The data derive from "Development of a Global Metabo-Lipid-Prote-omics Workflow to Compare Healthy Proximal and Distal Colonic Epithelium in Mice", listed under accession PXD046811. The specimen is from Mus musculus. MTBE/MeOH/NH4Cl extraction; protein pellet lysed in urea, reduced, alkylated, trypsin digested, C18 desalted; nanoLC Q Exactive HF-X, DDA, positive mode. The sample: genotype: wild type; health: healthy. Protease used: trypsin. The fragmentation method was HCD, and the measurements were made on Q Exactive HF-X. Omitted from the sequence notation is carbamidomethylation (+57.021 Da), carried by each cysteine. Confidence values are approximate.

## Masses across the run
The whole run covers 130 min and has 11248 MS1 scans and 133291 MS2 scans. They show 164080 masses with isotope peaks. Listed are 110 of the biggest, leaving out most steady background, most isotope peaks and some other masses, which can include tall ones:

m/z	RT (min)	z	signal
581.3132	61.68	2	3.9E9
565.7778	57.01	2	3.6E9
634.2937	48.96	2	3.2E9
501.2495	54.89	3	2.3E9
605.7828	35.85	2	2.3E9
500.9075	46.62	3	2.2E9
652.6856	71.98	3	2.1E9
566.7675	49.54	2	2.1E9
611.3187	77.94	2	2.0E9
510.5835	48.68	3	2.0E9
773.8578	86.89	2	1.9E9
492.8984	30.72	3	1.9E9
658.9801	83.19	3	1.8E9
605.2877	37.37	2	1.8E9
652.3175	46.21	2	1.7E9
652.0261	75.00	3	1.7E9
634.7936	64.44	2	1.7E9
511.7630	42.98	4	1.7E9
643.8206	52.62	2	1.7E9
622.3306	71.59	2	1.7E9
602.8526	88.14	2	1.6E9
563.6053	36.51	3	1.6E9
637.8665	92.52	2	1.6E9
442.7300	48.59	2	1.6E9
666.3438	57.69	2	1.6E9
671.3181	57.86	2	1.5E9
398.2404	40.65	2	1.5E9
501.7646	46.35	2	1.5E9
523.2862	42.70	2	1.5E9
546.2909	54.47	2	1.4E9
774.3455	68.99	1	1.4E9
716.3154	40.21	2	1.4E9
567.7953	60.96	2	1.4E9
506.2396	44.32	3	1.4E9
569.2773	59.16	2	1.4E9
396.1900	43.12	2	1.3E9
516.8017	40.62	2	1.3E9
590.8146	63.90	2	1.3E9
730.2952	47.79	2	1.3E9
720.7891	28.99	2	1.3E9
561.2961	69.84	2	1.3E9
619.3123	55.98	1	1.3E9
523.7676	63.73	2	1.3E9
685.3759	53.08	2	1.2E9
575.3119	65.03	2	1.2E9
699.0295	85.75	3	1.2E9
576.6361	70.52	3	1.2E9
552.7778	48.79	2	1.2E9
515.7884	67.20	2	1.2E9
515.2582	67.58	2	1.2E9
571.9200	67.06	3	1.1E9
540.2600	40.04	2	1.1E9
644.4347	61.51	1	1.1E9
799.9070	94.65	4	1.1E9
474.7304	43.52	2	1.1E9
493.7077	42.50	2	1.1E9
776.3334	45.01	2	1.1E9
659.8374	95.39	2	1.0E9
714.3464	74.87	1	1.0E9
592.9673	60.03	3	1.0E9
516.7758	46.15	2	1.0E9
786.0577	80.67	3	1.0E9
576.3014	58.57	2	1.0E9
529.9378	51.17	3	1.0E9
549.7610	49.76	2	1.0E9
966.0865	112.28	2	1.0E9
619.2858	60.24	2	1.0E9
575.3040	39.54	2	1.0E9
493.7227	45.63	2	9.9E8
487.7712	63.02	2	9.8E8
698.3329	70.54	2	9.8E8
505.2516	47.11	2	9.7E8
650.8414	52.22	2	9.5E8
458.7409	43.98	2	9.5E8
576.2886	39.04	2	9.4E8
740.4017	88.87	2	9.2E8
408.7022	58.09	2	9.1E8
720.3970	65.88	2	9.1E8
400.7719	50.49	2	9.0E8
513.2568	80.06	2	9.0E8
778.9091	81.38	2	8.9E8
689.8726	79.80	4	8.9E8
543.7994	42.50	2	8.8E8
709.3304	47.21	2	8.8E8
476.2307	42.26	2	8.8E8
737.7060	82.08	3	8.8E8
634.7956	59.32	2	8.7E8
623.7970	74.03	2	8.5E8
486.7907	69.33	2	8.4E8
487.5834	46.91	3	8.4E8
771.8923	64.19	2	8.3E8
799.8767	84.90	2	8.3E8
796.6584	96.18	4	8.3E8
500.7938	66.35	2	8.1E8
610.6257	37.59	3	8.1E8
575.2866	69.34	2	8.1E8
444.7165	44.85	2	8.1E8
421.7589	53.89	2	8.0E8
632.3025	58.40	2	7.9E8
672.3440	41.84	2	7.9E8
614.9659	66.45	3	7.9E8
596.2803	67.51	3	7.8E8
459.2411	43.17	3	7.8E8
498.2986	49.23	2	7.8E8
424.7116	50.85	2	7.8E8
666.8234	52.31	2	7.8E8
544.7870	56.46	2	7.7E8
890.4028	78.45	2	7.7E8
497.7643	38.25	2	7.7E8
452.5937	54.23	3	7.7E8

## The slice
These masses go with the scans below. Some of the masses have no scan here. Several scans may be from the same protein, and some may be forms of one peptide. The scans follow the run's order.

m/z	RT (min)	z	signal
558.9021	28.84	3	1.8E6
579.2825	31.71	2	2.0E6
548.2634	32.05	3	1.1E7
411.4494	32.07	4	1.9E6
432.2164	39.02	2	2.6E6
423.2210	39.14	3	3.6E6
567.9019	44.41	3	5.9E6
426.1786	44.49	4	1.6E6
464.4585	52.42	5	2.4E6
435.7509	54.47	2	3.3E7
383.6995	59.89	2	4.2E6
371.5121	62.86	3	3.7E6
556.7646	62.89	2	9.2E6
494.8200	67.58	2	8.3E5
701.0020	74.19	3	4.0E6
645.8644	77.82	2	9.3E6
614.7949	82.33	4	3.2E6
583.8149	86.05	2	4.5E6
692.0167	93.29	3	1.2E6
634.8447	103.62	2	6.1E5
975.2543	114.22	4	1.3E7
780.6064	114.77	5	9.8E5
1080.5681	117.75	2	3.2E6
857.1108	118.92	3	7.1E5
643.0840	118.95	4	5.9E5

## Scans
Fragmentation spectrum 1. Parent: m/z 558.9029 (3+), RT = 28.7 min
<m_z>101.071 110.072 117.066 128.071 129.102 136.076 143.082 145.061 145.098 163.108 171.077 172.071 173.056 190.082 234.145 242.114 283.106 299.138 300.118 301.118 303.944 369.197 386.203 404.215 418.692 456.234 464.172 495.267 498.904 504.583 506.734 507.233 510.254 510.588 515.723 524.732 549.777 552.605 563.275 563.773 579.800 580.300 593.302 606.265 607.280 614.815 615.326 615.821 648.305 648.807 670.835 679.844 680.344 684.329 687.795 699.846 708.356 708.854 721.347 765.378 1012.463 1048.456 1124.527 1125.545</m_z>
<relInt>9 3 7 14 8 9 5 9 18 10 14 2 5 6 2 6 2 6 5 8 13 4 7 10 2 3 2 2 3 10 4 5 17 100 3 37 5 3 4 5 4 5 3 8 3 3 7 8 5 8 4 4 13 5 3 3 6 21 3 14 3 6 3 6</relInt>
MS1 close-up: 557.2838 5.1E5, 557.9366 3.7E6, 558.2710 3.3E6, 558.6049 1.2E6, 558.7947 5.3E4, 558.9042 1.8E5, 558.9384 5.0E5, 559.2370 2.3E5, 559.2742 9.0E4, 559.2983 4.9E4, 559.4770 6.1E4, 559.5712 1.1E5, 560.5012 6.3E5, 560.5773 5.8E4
Ion assignments:
y3+ +HGR	369.197
y4+ +S	456.234
y6+ +QH	721.347
y7++ +D	418.692
y9+ +PD	1048.456
y9++	524.732
y10++ +Y	606.265
y11++ +Y	687.795
b2+ +DG	173.056
b3+ +Q	301.118
b4+ +Y	464.172
y9-H2O++	515.723
b3-H2O+	283.106
a2+	145.061
imm(Q)	101.071
imm(H)	110.072
imm(Y)	136.076
Best match: DGQYYPDDQHSHGR [0.99]
Protein: Scaffold attachment factor B2 (Safb2, Q80YR5)

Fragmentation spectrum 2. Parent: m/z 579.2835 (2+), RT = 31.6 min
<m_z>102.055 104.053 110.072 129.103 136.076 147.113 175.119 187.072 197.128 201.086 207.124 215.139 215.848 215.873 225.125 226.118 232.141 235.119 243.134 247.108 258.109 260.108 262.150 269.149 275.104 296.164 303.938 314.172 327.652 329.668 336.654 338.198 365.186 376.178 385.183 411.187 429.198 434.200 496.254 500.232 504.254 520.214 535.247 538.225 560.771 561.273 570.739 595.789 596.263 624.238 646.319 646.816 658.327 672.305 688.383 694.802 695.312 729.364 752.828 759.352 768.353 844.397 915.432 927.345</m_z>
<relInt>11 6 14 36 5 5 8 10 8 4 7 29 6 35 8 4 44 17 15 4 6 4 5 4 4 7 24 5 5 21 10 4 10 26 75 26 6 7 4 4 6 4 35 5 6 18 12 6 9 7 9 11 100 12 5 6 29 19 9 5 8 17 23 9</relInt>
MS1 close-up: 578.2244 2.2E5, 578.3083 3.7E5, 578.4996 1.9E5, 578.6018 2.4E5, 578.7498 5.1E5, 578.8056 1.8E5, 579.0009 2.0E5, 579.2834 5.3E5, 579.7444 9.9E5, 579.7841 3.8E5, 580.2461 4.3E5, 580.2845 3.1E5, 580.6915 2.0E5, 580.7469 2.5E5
Ion assignments:
y1+ +R	175.119
y6+	504.254
y7+ +G	561.273
y8+ +P	658.327
y8++	329.668
y9+ +A	729.364
y9++	365.186
y10+ +D	844.397
y11+ +A	915.432
b2+ +EL	243.134
b3+ +A	314.172
b4+ +D	429.198
b5+ +A	500.232
b9+	768.353
b2-H2O+	225.125
b3-H2O+	296.164
b4-H2O+	411.187
a1+	102.055
a2+	215.139
int. APG	226.118
int. ADA	258.109
Best match: ELADAPGGGGGTR [0.99]
Protein: Scaffold attachment factor B2 (Safb2, Q80YR5)

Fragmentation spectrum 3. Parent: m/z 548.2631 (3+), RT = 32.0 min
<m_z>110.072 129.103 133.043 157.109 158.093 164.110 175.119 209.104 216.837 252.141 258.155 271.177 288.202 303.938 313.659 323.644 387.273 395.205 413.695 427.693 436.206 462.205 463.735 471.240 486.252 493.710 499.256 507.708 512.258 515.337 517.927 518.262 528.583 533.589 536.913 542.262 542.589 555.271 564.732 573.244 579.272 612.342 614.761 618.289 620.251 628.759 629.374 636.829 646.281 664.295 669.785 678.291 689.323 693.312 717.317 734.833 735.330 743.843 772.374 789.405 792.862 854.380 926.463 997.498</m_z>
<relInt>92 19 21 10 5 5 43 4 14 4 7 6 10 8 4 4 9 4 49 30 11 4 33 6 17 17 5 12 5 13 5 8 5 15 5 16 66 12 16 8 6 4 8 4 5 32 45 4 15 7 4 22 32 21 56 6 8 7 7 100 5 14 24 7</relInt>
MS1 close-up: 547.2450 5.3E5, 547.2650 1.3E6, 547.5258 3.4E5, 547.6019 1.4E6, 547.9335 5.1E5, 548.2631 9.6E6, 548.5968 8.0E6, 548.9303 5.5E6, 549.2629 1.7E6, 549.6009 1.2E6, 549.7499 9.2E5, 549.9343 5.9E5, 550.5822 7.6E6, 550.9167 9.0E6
Ion assignments:
y1+ +R	175.119
y2+ +I	288.202
y3+ +V	387.273
y4+ +Q	515.337
y5+ +N	629.374
y6+ +C	789.405
y6++	395.205
y7+ +H	926.463
y7++	463.735
y8+ +A	997.498
y8++	499.256
y9++ +C	579.272
y11++ +PM	693.312
y12++ +T	743.843
b2+ +RT	258.155
b4+ +PM	486.252
b5+ +C	646.281
b5++	323.644
b6+ +A	717.317
b7+ +H	854.380
b7++	427.693
b8++ +C	507.708
b9++ +N	564.732
b10++ +Q	628.759
b11++ +V	678.291
b12++ +I	734.833
y1-H2O+	157.109
y1-NH3+	158.093
y2-NH3+	271.177
y5-NH3+	612.342
y6-NH3+	772.374
y12-NH3++	735.330
b10-NH3++	620.251
b11-NH3++	669.785
a5+	618.289
a6+	689.323
prec-H2O+++	542.262
prec-NH3+++	542.589
int. AH	209.104
imm(H)	110.072
imm(C(cam))	133.043
Best match: RTPMCAHCNQVIR [0.99]
Protein: PDZ and LIM domain protein 5 (Pdlim5, Q8CI51)

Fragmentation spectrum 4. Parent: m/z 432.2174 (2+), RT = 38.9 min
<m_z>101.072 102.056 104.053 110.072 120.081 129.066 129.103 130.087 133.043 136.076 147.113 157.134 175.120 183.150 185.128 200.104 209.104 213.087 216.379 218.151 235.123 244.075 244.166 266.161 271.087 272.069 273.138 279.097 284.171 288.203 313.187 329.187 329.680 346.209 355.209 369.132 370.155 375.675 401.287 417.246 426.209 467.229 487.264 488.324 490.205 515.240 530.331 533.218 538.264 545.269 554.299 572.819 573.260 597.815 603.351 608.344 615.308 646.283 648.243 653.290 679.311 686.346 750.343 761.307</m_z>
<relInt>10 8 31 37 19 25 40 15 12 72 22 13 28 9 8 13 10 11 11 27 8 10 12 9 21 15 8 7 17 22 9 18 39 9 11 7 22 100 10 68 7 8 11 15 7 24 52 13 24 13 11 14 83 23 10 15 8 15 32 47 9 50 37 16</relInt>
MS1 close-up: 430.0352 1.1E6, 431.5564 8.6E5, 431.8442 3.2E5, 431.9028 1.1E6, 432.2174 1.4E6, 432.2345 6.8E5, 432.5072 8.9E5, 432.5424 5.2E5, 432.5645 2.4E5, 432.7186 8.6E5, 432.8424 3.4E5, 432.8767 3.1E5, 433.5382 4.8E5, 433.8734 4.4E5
Ion assignments:
y1+ +K	147.113
y2+ +A	218.151
y6+	679.311
y7+ +A	750.343
y7++	375.675
b2+ +LA	185.128
b3+ +Q	313.187
b5+ +SD	515.240
b6+ +M	646.283
y1-H2O+	129.103
y1-NH3+	130.087
a2+	157.134
imm(Q)	101.072
imm(M)	104.053
Best match: LAQSDMAK [0.99]
Protein: Nuclear pore complex protein Nup98-Nup96 (Nup98, Q6PFD9)

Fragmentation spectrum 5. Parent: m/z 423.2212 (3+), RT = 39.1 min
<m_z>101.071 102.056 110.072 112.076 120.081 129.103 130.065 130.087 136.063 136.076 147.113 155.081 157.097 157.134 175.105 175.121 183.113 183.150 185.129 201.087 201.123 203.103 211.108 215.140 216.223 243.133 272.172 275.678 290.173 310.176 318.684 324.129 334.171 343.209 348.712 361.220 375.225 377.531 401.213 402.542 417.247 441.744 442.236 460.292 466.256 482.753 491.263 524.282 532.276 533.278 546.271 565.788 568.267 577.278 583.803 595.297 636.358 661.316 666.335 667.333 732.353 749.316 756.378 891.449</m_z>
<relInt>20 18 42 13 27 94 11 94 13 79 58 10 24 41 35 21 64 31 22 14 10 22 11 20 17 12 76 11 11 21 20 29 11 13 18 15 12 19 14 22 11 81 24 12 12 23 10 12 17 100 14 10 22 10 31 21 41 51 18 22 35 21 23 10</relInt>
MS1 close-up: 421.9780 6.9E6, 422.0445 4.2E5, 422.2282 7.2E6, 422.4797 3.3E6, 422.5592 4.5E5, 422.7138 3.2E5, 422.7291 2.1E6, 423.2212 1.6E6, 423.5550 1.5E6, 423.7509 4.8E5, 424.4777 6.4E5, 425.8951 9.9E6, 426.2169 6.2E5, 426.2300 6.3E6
Ion assignments:
y1+ +K	147.113
y2+ +Y	310.176
y8++	482.753
y9++ +T	533.278
y10++ +T	583.803
b2+ +TT	203.103
y1-H2O+	129.103
y1-NH3+	130.087
a2+	175.105
imm(Y)	136.076
Best match: TTTGRPTGWYK [0.99]
Protein: N-sulfoglucosamine sulfohydrolase (Sgsh, Q9JHK6)

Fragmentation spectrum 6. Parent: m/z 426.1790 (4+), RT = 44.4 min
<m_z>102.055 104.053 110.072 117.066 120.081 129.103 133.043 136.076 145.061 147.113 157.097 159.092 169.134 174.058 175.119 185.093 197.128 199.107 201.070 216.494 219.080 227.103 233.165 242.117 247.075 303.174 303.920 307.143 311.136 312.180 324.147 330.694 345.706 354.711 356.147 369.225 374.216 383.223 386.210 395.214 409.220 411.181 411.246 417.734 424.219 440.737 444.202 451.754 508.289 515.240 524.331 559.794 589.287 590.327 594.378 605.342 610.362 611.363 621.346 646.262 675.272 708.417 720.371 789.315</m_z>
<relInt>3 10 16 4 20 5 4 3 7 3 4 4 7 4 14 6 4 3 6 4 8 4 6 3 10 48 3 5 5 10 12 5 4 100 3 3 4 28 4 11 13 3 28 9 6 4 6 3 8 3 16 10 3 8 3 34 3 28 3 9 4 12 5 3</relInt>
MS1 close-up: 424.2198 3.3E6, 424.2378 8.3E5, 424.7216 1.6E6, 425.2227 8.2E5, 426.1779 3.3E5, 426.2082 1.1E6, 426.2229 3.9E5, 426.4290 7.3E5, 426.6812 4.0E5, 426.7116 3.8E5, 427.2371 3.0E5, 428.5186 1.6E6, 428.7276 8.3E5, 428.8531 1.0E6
Ion assignments:
y1+ +K	147.113
y2+ +C	307.143
y3+ +H	444.202
y4+ +A	515.240
y5+ +C	675.272
y6+ +N	789.315
y10++	646.262
b3+ +SWH	411.181
y1-H2O+	129.103
imm(E)	102.055
imm(H)	110.072
imm(F)	120.081
imm(C(cam))	133.043
imm(W)	159.092
Best match: SWHPEEFNCAHCK [0.90]
Protein: PDZ and LIM domain protein 5 (Pdlim5, Q8CI51)
Probable co-eluting peptide: MDPVAYR, charge 2, m/z 426.21; its peaks: y1+ 175.119, b2+ 247.075, y3+ 409.220, y4+ 508.289, y5+ 605.342, y6+ 720.371

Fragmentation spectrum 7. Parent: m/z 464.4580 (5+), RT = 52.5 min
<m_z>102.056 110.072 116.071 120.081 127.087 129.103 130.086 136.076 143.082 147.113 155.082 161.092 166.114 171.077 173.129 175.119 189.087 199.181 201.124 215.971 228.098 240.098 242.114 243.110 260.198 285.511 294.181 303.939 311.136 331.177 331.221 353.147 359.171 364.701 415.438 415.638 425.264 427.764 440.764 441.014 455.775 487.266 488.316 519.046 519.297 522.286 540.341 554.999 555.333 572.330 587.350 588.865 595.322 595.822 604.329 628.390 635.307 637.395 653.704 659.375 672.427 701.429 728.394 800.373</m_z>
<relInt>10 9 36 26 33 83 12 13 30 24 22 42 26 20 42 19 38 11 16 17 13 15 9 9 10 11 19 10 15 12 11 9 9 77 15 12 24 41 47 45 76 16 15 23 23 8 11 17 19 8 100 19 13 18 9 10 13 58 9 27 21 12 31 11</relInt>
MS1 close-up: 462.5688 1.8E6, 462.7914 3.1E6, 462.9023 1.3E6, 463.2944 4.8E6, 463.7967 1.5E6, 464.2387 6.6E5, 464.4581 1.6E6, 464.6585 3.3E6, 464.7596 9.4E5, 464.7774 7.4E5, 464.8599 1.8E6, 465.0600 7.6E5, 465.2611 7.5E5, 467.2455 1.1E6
Ion assignments:
y1+ +R	175.119
y2+ +R	331.221
y2++	166.114
y7++	427.764
y7+++	285.511
y9++ +PK	540.341
y10++ +P	588.865
y11++ +P	637.395
y11+++	425.264
y15+++	554.999
y16+++ +P	587.350
y18+++ +SE	659.375
y19^5 +P	415.438
b2+ +ST	189.087
y11-H2O++	628.390
b2-H2O+	171.077
b3-H2O+	228.098
a2+	161.092
int. GPS	242.114
int. PGGF	359.171
int. PGGFK	487.266
imm(E)	102.056
imm(F)	120.081
y19^5 isotope	415.638
y15+++ isotope	555.333
Best match: STGPSEPGGFKPPPKPVIVDRR [0.99]
Protein: Large ribosomal subunit protein bL19m (Mrpl19, Q9D338)

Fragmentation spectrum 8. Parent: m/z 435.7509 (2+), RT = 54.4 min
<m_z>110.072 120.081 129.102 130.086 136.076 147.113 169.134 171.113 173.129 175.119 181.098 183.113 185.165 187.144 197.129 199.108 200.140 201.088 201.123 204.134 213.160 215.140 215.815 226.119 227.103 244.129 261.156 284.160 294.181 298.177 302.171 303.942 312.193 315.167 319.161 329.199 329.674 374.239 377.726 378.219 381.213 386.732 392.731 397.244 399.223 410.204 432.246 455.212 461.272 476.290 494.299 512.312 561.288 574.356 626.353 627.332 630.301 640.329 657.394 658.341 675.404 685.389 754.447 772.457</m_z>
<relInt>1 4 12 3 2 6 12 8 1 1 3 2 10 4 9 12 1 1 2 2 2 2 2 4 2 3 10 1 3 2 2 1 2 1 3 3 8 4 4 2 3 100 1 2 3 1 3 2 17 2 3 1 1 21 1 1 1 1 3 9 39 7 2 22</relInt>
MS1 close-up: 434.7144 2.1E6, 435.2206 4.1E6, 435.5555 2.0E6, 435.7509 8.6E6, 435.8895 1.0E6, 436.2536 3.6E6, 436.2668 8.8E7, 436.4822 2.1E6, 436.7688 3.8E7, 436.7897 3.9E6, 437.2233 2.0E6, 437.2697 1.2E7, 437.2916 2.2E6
Ion assignments:
y1+ +K	147.113
b2+ +VP	197.129
b3+ +T	298.177
b5+ +IT	512.312
b6+ +D	627.332
y1-H2O+	129.102
y1-NH3+	130.086
b5-H2O+	494.299
a2+	169.134
Best match: VPTITDPK [0.70]; alternatively VLPPSTEK [0.05]
Protein: GLIPR1-like protein 1 (Glipr1l1, Q9DAG6), if the peptide is right

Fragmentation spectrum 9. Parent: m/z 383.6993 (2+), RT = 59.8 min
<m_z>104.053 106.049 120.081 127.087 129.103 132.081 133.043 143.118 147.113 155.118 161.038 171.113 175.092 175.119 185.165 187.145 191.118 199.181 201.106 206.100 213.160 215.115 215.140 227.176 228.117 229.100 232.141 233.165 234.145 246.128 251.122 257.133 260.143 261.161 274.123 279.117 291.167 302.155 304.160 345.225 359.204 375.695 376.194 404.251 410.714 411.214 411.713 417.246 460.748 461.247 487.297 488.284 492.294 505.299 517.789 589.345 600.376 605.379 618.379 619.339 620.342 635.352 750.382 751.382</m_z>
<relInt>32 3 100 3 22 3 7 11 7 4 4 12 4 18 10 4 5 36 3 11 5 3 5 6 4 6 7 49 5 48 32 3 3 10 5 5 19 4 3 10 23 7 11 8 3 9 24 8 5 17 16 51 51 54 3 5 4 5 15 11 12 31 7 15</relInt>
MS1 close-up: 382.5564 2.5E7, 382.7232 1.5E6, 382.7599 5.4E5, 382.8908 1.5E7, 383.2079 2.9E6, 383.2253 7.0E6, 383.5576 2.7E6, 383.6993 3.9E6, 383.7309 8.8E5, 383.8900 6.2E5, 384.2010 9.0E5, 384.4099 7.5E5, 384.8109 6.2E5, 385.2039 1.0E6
Ion assignments:
y1+ +K	147.113
y4+ +AAQ	417.246
y5+ +A	488.284
y6+ +F	635.352
b2+ +MF	279.117
y1-H2O+	129.103
a2+	251.122
imm(M)	104.053
imm(F)	120.081
Best match: MFAAAQK [0.98]
Protein: Midasin (Mdn1, A2ANY6)

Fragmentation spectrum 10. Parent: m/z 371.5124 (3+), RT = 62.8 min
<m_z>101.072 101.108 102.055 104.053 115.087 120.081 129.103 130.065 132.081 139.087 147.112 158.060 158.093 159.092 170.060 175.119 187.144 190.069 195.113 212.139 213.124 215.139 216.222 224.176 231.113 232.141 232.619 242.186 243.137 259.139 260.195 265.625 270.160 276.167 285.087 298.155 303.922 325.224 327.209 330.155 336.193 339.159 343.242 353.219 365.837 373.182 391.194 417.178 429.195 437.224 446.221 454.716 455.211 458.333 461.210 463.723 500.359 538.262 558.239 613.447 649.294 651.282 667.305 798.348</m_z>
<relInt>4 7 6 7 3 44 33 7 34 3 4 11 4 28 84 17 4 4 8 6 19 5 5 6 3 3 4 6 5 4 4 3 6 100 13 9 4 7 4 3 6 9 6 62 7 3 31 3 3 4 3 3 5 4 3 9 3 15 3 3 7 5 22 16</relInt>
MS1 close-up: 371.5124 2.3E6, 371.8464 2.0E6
Ion assignments:
y1+ +R	175.119
y2+ +T	276.167
y3+ +D	391.194
y4+ +F	538.262
y5+ +E	667.305
y6+ +M	798.348
y7++ +K	463.723
b2++ +WK	158.093
b3+ +M	446.221
y2-NH3+	259.139
y3-H2O+	373.182
y5-H2O+	649.294
y7-H2O++	454.716
y7-NH3++	455.211
b2-NH3+	298.155
b3-NH3+	429.195
b4-NH3+	558.239
prec-NH3+++	365.837
imm(K)	101.108
imm(E)	102.055
imm(M)	104.053
imm(F)	120.081
imm(W)	159.092
Best match: WKMEFDTR [0.99]
Protein: NADH dehydrogenase [ubiquinone] iron-sulfur protein 4, mitochondrial (Ndufs4, Q9CXZ1)

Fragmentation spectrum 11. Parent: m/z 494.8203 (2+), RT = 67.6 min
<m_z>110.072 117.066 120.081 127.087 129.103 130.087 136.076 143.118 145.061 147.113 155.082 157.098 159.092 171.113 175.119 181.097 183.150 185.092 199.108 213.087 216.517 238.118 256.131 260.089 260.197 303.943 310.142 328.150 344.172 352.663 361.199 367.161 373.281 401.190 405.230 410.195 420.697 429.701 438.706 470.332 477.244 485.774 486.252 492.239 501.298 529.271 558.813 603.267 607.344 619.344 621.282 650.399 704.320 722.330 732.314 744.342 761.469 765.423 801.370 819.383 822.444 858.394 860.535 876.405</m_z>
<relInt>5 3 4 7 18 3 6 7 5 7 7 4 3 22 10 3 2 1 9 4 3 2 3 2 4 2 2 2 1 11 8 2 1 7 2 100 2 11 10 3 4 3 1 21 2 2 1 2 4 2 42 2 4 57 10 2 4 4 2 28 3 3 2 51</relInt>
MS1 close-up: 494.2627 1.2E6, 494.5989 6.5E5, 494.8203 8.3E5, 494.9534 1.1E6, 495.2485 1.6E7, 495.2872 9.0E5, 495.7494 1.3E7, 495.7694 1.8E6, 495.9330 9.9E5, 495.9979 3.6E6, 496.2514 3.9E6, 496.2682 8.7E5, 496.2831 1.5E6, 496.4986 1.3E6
Ion assignments:
y1+ +R	175.119
y6+	761.469
y7+ +V	860.535
imm(F)	120.081
Best match: KVFVINLR [0.65]
Protein: Complement C1s-1 subcomponent (C1s1, Q8CG14), if the peptide is right
Probable co-eluting peptide: LGPTEMWR, charge 2, m/z 495.25; its peaks: b2+ 171.113, y2+ 361.199, y3+ 492.239, y4+ 621.282, y5+ 722.330, y6+ 819.383, y7+ 876.405

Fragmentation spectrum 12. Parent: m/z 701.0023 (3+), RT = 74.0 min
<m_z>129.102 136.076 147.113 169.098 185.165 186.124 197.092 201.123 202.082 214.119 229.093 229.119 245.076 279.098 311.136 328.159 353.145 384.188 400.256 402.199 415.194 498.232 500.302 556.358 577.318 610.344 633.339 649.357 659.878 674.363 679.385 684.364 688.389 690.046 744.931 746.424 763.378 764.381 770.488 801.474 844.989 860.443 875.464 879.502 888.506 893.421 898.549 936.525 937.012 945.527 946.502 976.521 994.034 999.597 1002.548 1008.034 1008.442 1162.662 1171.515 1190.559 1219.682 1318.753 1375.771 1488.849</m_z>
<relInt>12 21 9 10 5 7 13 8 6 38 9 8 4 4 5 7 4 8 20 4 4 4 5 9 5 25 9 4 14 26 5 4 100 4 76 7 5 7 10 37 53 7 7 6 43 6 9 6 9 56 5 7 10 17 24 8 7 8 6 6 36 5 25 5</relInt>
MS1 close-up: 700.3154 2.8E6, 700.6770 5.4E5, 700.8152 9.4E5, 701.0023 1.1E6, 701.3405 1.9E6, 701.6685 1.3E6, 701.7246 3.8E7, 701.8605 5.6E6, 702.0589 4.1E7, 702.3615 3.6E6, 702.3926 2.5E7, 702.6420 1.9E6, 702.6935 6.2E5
Ion assignments:
y1+ +K	147.113
y5+	633.339
y6+ +L	746.424
y7+ +E	875.464
y8+ +A	946.502
y1-H2O+	129.102
Best match: KNPGVGN[Deamidated]GDDEAAELMQQVK [0.55]; alternatively KN[Deamidated]PGVGNGDDEAAELMQQVK [0.15]
Protein: Microtubule-associated protein RP/EB family member 1 (Mapre1, Q61166), if the peptide is right

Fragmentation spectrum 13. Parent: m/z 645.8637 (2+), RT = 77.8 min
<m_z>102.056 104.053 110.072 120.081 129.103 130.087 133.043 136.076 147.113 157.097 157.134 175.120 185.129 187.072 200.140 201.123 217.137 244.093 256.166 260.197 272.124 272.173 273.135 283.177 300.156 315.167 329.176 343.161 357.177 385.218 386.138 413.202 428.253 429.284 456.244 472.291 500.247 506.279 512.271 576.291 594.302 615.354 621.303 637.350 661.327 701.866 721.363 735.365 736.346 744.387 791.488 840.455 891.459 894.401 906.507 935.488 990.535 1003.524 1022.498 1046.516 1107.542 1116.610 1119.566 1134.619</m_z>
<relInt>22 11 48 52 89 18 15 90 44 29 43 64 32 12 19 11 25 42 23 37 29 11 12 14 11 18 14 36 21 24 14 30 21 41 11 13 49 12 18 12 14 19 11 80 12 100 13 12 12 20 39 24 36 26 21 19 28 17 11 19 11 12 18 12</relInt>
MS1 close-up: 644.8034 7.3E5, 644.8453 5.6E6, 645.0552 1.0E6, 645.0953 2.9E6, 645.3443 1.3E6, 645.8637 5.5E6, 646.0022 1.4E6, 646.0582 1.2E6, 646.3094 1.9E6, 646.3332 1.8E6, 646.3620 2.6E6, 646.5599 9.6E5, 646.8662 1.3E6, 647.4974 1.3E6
Ion assignments:
y1+ +R	175.120
y7+	906.507
y9+ +LD	1134.619
b3+ +RLD	385.218
b4+ +D	500.247
b7+ +NLL	840.455
b8+ +Y	1003.524
b9+ +L	1116.610
prec-NH3++	637.350
int. DNL	343.161
int. DNLL	456.244
imm(Y)	136.076
Best match: RLDDNLLYLR [0.99]
Protein: Large ribosomal subunit protein bL19m (Mrpl19, Q9D338)

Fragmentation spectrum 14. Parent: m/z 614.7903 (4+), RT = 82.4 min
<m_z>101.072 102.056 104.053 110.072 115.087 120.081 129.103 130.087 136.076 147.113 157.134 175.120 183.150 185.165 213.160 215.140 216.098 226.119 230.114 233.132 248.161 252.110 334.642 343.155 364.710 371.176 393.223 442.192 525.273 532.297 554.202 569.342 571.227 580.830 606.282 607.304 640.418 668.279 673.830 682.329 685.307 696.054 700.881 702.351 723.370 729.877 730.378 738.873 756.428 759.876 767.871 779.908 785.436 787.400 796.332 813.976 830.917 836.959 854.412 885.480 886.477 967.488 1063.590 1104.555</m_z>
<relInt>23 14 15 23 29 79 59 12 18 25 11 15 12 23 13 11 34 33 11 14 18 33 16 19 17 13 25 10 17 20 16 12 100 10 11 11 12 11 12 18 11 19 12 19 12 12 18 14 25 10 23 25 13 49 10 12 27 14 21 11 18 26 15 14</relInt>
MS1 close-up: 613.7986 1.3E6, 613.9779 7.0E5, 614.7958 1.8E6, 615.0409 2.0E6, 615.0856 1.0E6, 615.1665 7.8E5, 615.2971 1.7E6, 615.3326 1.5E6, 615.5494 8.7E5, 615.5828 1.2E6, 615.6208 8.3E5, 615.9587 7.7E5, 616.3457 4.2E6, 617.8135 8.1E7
Ion assignments:
y1+ +K	147.113
y2+ +T	248.161
y7+	723.370
y8+ +M	854.412
y9+ +I	967.488
y10+ +H	1104.555
y12++ +CV	682.329
y13++ +L	738.873
y14++ +P	787.400
y14+++	525.273
y15++ +S	830.917
b2+ +NH	252.110
b5+ +GFD	571.227
b6+ +P	668.279
b6++	334.642
b7+ +Q	796.332
b8++ +S	442.192
y1-H2O+	129.103
y1-NH3+	130.087
b5-NH3+	554.202
int. QS	216.098
int. PQ	226.119
int. PLC	371.176
int. PLCVH	607.304
imm(Q)	101.072
imm(M)	104.053
imm(H)	110.072
imm(F)	120.081
Best match: NHGFDPQSPLCVHIMMSGTVTK [0.90]
Protein: Protein CREG1 (Creg1, O88668)

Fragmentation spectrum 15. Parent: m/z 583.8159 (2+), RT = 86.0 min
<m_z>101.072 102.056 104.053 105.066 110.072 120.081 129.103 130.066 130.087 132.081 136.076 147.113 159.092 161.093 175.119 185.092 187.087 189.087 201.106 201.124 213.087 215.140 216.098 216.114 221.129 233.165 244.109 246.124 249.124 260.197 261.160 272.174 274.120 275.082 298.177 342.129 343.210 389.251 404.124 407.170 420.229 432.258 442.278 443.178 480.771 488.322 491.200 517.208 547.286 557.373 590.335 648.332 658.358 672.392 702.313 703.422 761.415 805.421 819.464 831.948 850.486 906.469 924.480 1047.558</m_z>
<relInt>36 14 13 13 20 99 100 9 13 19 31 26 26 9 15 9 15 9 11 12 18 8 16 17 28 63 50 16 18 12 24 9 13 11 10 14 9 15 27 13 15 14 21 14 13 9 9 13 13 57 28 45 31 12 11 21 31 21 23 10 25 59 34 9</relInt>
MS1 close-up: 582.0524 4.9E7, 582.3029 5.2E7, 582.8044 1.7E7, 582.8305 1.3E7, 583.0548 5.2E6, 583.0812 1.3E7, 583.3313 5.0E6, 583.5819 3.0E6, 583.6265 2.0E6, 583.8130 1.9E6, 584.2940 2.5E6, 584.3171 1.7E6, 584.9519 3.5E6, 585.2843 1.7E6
Ion assignments:
y1+ +K	147.113
y2+ +I	260.197
y3+ +C	420.229
y5+ +GI	590.335
y6+ +L	703.422
y7+ +F	850.486
b2+ +TS	189.087
y1-H2O+	129.103
y1-NH3+	130.087
a2+	161.093
imm(Q)	101.072
imm(F)	120.081
Best match: TSQFLGICIK [0.98]
Protein: Large ribosomal subunit protein bL19m (Mrpl19, Q9D338)
Probable co-eluting peptide: MKPDETPMFDPSLLK, charge 3, m/z 583.63; its peaks: y6+ 672.392, b6+ 702.313, y7+ 819.464, y9+ 1047.558

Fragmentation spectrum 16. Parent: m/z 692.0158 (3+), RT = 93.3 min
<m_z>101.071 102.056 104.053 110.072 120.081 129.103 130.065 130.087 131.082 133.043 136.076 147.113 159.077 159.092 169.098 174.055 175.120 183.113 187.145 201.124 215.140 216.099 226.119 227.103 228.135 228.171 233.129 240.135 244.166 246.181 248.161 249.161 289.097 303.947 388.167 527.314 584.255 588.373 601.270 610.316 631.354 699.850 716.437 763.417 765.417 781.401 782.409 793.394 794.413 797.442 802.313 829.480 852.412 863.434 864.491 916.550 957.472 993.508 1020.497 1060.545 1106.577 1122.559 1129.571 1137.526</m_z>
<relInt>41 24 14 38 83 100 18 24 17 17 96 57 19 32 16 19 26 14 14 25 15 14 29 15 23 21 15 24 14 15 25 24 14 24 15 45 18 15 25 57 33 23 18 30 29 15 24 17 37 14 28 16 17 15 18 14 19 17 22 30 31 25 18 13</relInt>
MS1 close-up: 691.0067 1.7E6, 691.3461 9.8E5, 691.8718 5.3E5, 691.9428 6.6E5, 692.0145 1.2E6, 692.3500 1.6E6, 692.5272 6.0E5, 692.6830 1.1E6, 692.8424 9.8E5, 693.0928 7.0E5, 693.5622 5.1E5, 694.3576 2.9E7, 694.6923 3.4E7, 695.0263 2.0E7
Ion assignments:
y1+ +K	147.113
y2+ +T	248.161
y5+ +LNL	588.373
y6+ +Q	716.437
y8+ +SL	916.550
y13++	781.401
b5+	584.255
b6+ +W[Dioxidation]	802.313
y1-H2O+	129.103
y1-NH3+	130.087
imm(Q)	101.071
imm(E)	102.056
imm(M)	104.053
imm(H)	110.072
imm(W)	159.092
Best match: HDM[Oxidation]LAW[Dioxidation]INESLQLNLTK [0.90]
Protein: Microtubule-associated protein RP/EB family member 1 (Mapre1, Q61166)

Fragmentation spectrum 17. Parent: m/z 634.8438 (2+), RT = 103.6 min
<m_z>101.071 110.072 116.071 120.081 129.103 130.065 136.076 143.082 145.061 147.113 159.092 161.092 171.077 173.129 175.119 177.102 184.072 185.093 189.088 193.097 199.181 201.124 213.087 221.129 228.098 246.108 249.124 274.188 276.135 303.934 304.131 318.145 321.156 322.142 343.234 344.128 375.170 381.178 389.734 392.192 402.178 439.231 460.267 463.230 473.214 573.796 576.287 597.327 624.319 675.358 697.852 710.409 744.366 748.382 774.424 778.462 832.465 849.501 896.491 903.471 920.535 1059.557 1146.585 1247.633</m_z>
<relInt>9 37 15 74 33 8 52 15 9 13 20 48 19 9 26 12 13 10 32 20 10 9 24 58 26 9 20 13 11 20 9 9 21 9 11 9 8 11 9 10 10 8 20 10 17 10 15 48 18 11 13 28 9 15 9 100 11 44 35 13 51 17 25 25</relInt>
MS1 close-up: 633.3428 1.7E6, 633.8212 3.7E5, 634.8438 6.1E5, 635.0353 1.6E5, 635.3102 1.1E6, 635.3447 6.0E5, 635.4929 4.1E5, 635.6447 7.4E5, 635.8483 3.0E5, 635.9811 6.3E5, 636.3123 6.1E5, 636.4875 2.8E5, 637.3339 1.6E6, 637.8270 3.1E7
Ion assignments:
y1+ +R	175.119
y2+ +V	274.188
y6+	778.462
y6++	389.734
y7+ +A	849.501
y8+ +A	920.535
b2+ +GS	145.061
y7-NH3+	832.465
y11-H2O++	597.327
b3-H2O+	184.072
b5-H2O+	402.178
b6-H2O+	473.214
int. GFA	276.135
imm(F)	120.081
Best match: GSGFAAPFFIVR [0.99]
Protein: Cytochrome c oxidase subunit 7C, mitochondrial (Cox7c, P17665)

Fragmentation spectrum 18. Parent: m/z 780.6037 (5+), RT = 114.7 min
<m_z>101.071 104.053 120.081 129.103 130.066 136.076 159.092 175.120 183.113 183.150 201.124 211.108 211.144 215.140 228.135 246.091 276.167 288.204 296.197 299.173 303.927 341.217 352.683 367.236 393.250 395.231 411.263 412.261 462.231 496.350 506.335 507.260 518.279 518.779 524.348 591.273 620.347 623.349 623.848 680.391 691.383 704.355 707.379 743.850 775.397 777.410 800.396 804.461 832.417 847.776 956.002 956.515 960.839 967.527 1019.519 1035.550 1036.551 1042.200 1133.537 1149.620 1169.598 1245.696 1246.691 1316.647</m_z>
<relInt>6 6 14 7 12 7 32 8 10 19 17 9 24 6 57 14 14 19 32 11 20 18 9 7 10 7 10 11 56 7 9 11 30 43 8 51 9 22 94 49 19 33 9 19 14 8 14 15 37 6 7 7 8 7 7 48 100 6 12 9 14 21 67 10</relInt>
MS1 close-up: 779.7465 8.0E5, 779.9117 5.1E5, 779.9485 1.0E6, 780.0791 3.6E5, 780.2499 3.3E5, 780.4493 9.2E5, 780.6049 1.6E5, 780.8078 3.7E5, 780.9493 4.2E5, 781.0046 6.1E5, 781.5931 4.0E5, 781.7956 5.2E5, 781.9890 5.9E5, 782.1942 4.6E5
Ion assignments:
y1+ +R	175.120
y2+ +T	276.167
y4+ +GE	462.231
y5+ +E	591.273
y6+ +L	704.355
y6++	352.683
y7+ +A	775.397
y8+ +G	832.417
y10+ +DW	1133.537
b2+ +LN	228.135
b3+ +L	341.217
b4+ +A	412.261
b12++	680.391
b25+++	960.839
b2-NH3+	211.108
b4-NH3+	395.231
int. NLA	299.173
imm(Q)	101.071
imm(F)	120.081
imm(Y)	136.076
imm(W)	159.092
Best match: LNLAFIANLFNKYPALHKPENQDIDWGALEGETR isolated at M+1 [0.30]; alternatively LNLAFIANLFNKYPALHKPEN[Deamidated]QDIDWGALEGETR [0.20]; alternatively LNLAFIAN[Deamidated]LFNKYPALHKPENQDIDWGALEGETR [0.15]; alternatively LNLAFIANLFN[Deamidated]KYPALHKPENQDIDWGALEGETR [0.15]
Protein: Plastin-2 (Lcp1, Q61233), if the peptide is right

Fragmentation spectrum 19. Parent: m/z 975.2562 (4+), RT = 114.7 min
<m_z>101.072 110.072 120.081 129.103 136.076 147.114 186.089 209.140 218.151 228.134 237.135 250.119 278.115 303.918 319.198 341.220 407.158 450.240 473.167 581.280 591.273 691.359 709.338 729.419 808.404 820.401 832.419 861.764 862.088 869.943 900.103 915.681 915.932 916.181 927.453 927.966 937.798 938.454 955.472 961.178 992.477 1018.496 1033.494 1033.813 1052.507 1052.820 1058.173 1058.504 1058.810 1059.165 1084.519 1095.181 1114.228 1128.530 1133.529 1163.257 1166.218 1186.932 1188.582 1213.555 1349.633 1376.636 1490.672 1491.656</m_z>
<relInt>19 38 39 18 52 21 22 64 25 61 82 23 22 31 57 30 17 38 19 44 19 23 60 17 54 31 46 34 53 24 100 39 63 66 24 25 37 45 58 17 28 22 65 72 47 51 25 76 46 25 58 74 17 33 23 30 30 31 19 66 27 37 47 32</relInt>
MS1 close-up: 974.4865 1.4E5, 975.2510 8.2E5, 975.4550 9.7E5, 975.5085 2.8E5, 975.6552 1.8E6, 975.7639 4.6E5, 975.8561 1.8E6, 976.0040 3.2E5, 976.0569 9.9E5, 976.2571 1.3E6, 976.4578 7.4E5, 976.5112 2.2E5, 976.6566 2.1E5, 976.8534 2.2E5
Ion assignments:
y5+	591.273
y8+ +GAL	832.419
y9+ +W	1018.496
y10+ +D	1133.529
y21++	1188.582
y27+++	1052.507
b2+ +LN	228.134
b3+ +L	341.220
imm(Q)	101.072
imm(H)	110.072
imm(F)	120.081
imm(Y)	136.076
Best match: LNLAFIANLFNKYPALHKPENQDIDWGALEGETR [0.60]
Protein: Plastin-2 (Lcp1, Q61233), if the peptide is right

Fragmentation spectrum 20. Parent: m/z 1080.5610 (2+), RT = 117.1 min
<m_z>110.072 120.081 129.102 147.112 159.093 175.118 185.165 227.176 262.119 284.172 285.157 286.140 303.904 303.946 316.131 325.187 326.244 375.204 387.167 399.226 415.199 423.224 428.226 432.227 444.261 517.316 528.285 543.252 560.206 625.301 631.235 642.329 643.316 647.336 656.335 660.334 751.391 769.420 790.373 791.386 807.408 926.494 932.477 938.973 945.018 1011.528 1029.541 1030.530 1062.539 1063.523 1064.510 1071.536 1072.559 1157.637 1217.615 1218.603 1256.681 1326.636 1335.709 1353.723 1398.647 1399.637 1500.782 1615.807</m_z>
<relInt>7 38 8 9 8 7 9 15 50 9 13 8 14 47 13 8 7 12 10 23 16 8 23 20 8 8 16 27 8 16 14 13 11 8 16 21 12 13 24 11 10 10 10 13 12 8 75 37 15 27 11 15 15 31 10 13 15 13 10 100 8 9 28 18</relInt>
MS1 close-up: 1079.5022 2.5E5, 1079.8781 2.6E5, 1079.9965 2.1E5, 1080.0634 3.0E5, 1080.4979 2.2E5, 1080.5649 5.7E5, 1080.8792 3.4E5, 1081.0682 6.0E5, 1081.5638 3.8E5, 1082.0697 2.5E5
Ion assignments:
y1+ +K	147.112
y2+ +H	284.172
y4+ +GS	428.226
y5+ +D	543.252
y6+ +I	656.335
y7+ +L	769.420
y8+ +Y	932.477
y9+ +P	1029.541
y11+ +NL	1256.681
y12+ +P	1353.723
y13+ +F	1500.782
y14+ +D	1615.807
b2+ +FN	262.119
b3+ +L	375.204
b4+ +G	432.227
b6+ +LD	660.334
b7+ +F	807.408
y1-H2O+	129.102
y9-H2O+	1011.528
y12-H2O+	1335.709
b4-NH3+	415.199
b5-NH3+	528.285
b6-H2O+	642.329
b6-NH3+	643.316
b7-NH3+	790.373
prec-H2O++	1071.536
int. LI	227.176
int. NLG	285.157
int. GLD	286.140
int. PNL	325.187
int. LGLD	399.226
imm(H)	110.072
imm(F)	120.081
Best match: FNLGLDFPNLPYLIDGSHK [0.99]
Protein: Glutathione S-transferase Mu 3 (Gstm3, P19639)

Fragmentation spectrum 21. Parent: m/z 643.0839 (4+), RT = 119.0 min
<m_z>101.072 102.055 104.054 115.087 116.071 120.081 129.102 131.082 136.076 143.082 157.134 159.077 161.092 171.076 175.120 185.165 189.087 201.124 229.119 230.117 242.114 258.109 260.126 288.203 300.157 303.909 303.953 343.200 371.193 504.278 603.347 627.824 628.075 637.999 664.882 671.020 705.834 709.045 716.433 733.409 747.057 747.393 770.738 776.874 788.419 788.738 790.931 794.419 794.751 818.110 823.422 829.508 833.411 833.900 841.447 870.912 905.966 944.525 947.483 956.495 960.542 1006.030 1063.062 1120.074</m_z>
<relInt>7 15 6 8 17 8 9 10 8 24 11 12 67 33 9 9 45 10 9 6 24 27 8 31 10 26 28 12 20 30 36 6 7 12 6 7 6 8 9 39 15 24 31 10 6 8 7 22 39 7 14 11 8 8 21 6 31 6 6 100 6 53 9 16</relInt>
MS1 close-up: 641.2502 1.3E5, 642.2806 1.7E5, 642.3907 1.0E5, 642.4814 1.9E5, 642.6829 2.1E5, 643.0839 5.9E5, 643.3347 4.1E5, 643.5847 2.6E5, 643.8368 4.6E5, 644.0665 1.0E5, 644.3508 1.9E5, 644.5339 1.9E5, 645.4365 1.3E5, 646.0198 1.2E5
Ion assignments:
y1+ +R	175.120
y2+ +L	288.203
y4+ +SE	504.278
y5+ +V	603.347
y6+ +I	716.433
y7+ +L	829.508
y11++	664.882
y12++ +H	733.409
y13++ +D	790.931
y14++ +T	841.447
y15++ +E	905.966
y16++ +T	956.495
y16+++	637.999
y17++ +V	1006.030
y17+++	671.020
y19++ +DL	1120.074
y19+++	747.057
y20+++ +A	770.738
y21+++ +A	794.419
y22+++ +S	823.422
b2+ +TS	189.087
b3+ +A	260.126
b16++	870.912
y16-H2O++	947.483
b2-H2O+	171.076
b3-H2O+	242.114
a2+	161.092
int. AA-CO	115.087
int. SA-CO	131.082
int. AA	143.082
int. SA	159.077
int. VT	201.124
int. DL	229.119
int. AAD	258.109
int. ADL	300.157
int. AADL	371.193
imm(E)	102.055
y19+++ isotope	747.393
y21+++ isotope	794.751
Best match: TSAADLVTETDHRVEDLIVSELR [0.99]
Protein: Inositol monophosphatase 2 (Impa2, Q91UZ5)

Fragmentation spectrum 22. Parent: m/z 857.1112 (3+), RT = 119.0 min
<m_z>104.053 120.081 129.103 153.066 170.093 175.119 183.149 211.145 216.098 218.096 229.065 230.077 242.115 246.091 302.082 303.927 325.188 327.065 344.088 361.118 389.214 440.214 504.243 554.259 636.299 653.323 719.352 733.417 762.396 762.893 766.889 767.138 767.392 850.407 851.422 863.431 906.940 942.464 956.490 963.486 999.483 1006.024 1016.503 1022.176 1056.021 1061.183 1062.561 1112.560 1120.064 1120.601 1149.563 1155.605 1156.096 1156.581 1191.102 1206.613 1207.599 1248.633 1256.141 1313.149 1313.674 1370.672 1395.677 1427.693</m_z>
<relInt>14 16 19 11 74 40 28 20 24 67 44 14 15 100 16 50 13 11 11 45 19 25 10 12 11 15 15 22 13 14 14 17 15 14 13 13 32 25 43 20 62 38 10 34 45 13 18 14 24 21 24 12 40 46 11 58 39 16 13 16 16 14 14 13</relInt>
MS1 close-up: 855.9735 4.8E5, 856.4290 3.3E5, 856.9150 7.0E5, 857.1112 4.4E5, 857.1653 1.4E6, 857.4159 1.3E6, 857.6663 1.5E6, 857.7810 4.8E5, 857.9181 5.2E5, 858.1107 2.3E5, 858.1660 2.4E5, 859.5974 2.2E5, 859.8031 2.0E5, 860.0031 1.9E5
The same neutral mass as scan 21, in a different charge state and at about the same time. Shared peaks include scan 21's y1+, y12++, y16++, y17++ and y19++.
Ion assignments:
y1+ +R	175.119
y12++	733.417
y16++	956.490
y17++ +V	1006.024
y18++ +L	1062.561
y19++ +D	1120.064
y20++ +A	1155.605
y21++ +A	1191.102
b3-H2O+	242.115
prec-NH3+++	851.422
Best match: TSAADLVTETDHRVEDLIVSELR [0.90]
Protein: Inositol monophosphatase 2 (Impa2, Q91UZ5)

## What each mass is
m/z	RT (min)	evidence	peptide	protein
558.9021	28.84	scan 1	DGQYYPDDQHSHGR	Safb2
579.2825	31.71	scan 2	ELADAPGGGGGTR	Safb2
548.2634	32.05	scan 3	RTPMCAHCNQVIR	Pdlim5
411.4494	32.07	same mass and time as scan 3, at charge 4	RTPMCAHCNQVIR	Pdlim5
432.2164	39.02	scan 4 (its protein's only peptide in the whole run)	LAQSDMAK	Nup98 (rests on one peptide)
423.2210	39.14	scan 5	TTTGRPTGWYK	Sgsh
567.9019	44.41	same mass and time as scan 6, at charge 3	SWHPEEFNCAHCK	Pdlim5
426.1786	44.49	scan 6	SWHPEEFNCAHCK	Pdlim5
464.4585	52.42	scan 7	STGPSEPGGFKPPPKPVIVDRR	Mrpl19
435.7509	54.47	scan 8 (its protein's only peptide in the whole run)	VPTITDPK (uncertain)	Glipr1l1, if the peptide is right (rests on one peptide)
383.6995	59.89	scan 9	MFAAAQK	Mdn1
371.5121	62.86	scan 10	WKMEFDTR	Ndufs4
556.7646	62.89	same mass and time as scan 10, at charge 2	WKMEFDTR	Ndufs4
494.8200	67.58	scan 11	KVFVINLR (uncertain)	C1s1, if the peptide is right
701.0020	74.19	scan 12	KNPGVGN[Deamidated]GDDEAAELMQQVK (uncertain)	Mapre1, if the peptide is right
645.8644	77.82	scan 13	RLDDNLLYLR	Mrpl19
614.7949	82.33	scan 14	NHGFDPQSPLCVHIMMSGTVTK	Creg1
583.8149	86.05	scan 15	TSQFLGICIK	Mrpl19
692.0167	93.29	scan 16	HDM[Oxidation]LAW[Dioxidation]INESLQLNLTK	Mapre1
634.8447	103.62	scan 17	GSGFAAPFFIVR	Cox7c
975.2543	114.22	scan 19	LNLAFIANLFNKYPALHKPENQDIDWGALEGETR (uncertain)	Lcp1, if the peptide is right
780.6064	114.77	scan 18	LNLAFIANLFNKYPALHKPENQDIDWGALEGETR isolated at M+1 (only a guess)	Lcp1, if the peptide is right
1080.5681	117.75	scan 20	FNLGLDFPNLPYLIDGSHK	Gstm3
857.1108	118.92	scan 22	TSAADLVTETDHRVEDLIVSELR	Impa2
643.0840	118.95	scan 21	TSAADLVTETDHRVEDLIVSELR	Impa2

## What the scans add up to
- Scans 1 and 2: 2 peptides of Scaffold attachment factor B2 (Safb2, Q80YR5). These scans cover residues 312-324 and 837-850 of its 991 residues.
- Scans 3 and 6: 2 peptides of PDZ and LIM domain protein 5 (Pdlim5, Q8CI51). These scans cover residues 411-423 and 433-445 of its 591 residues.
- Scans 7, 13 and 15: 3 peptides of Large ribosomal subunit protein bL19m (Mrpl19, Q9D338). These scans cover residues 45-66, 130-139 and 182-191 of its 292 residues.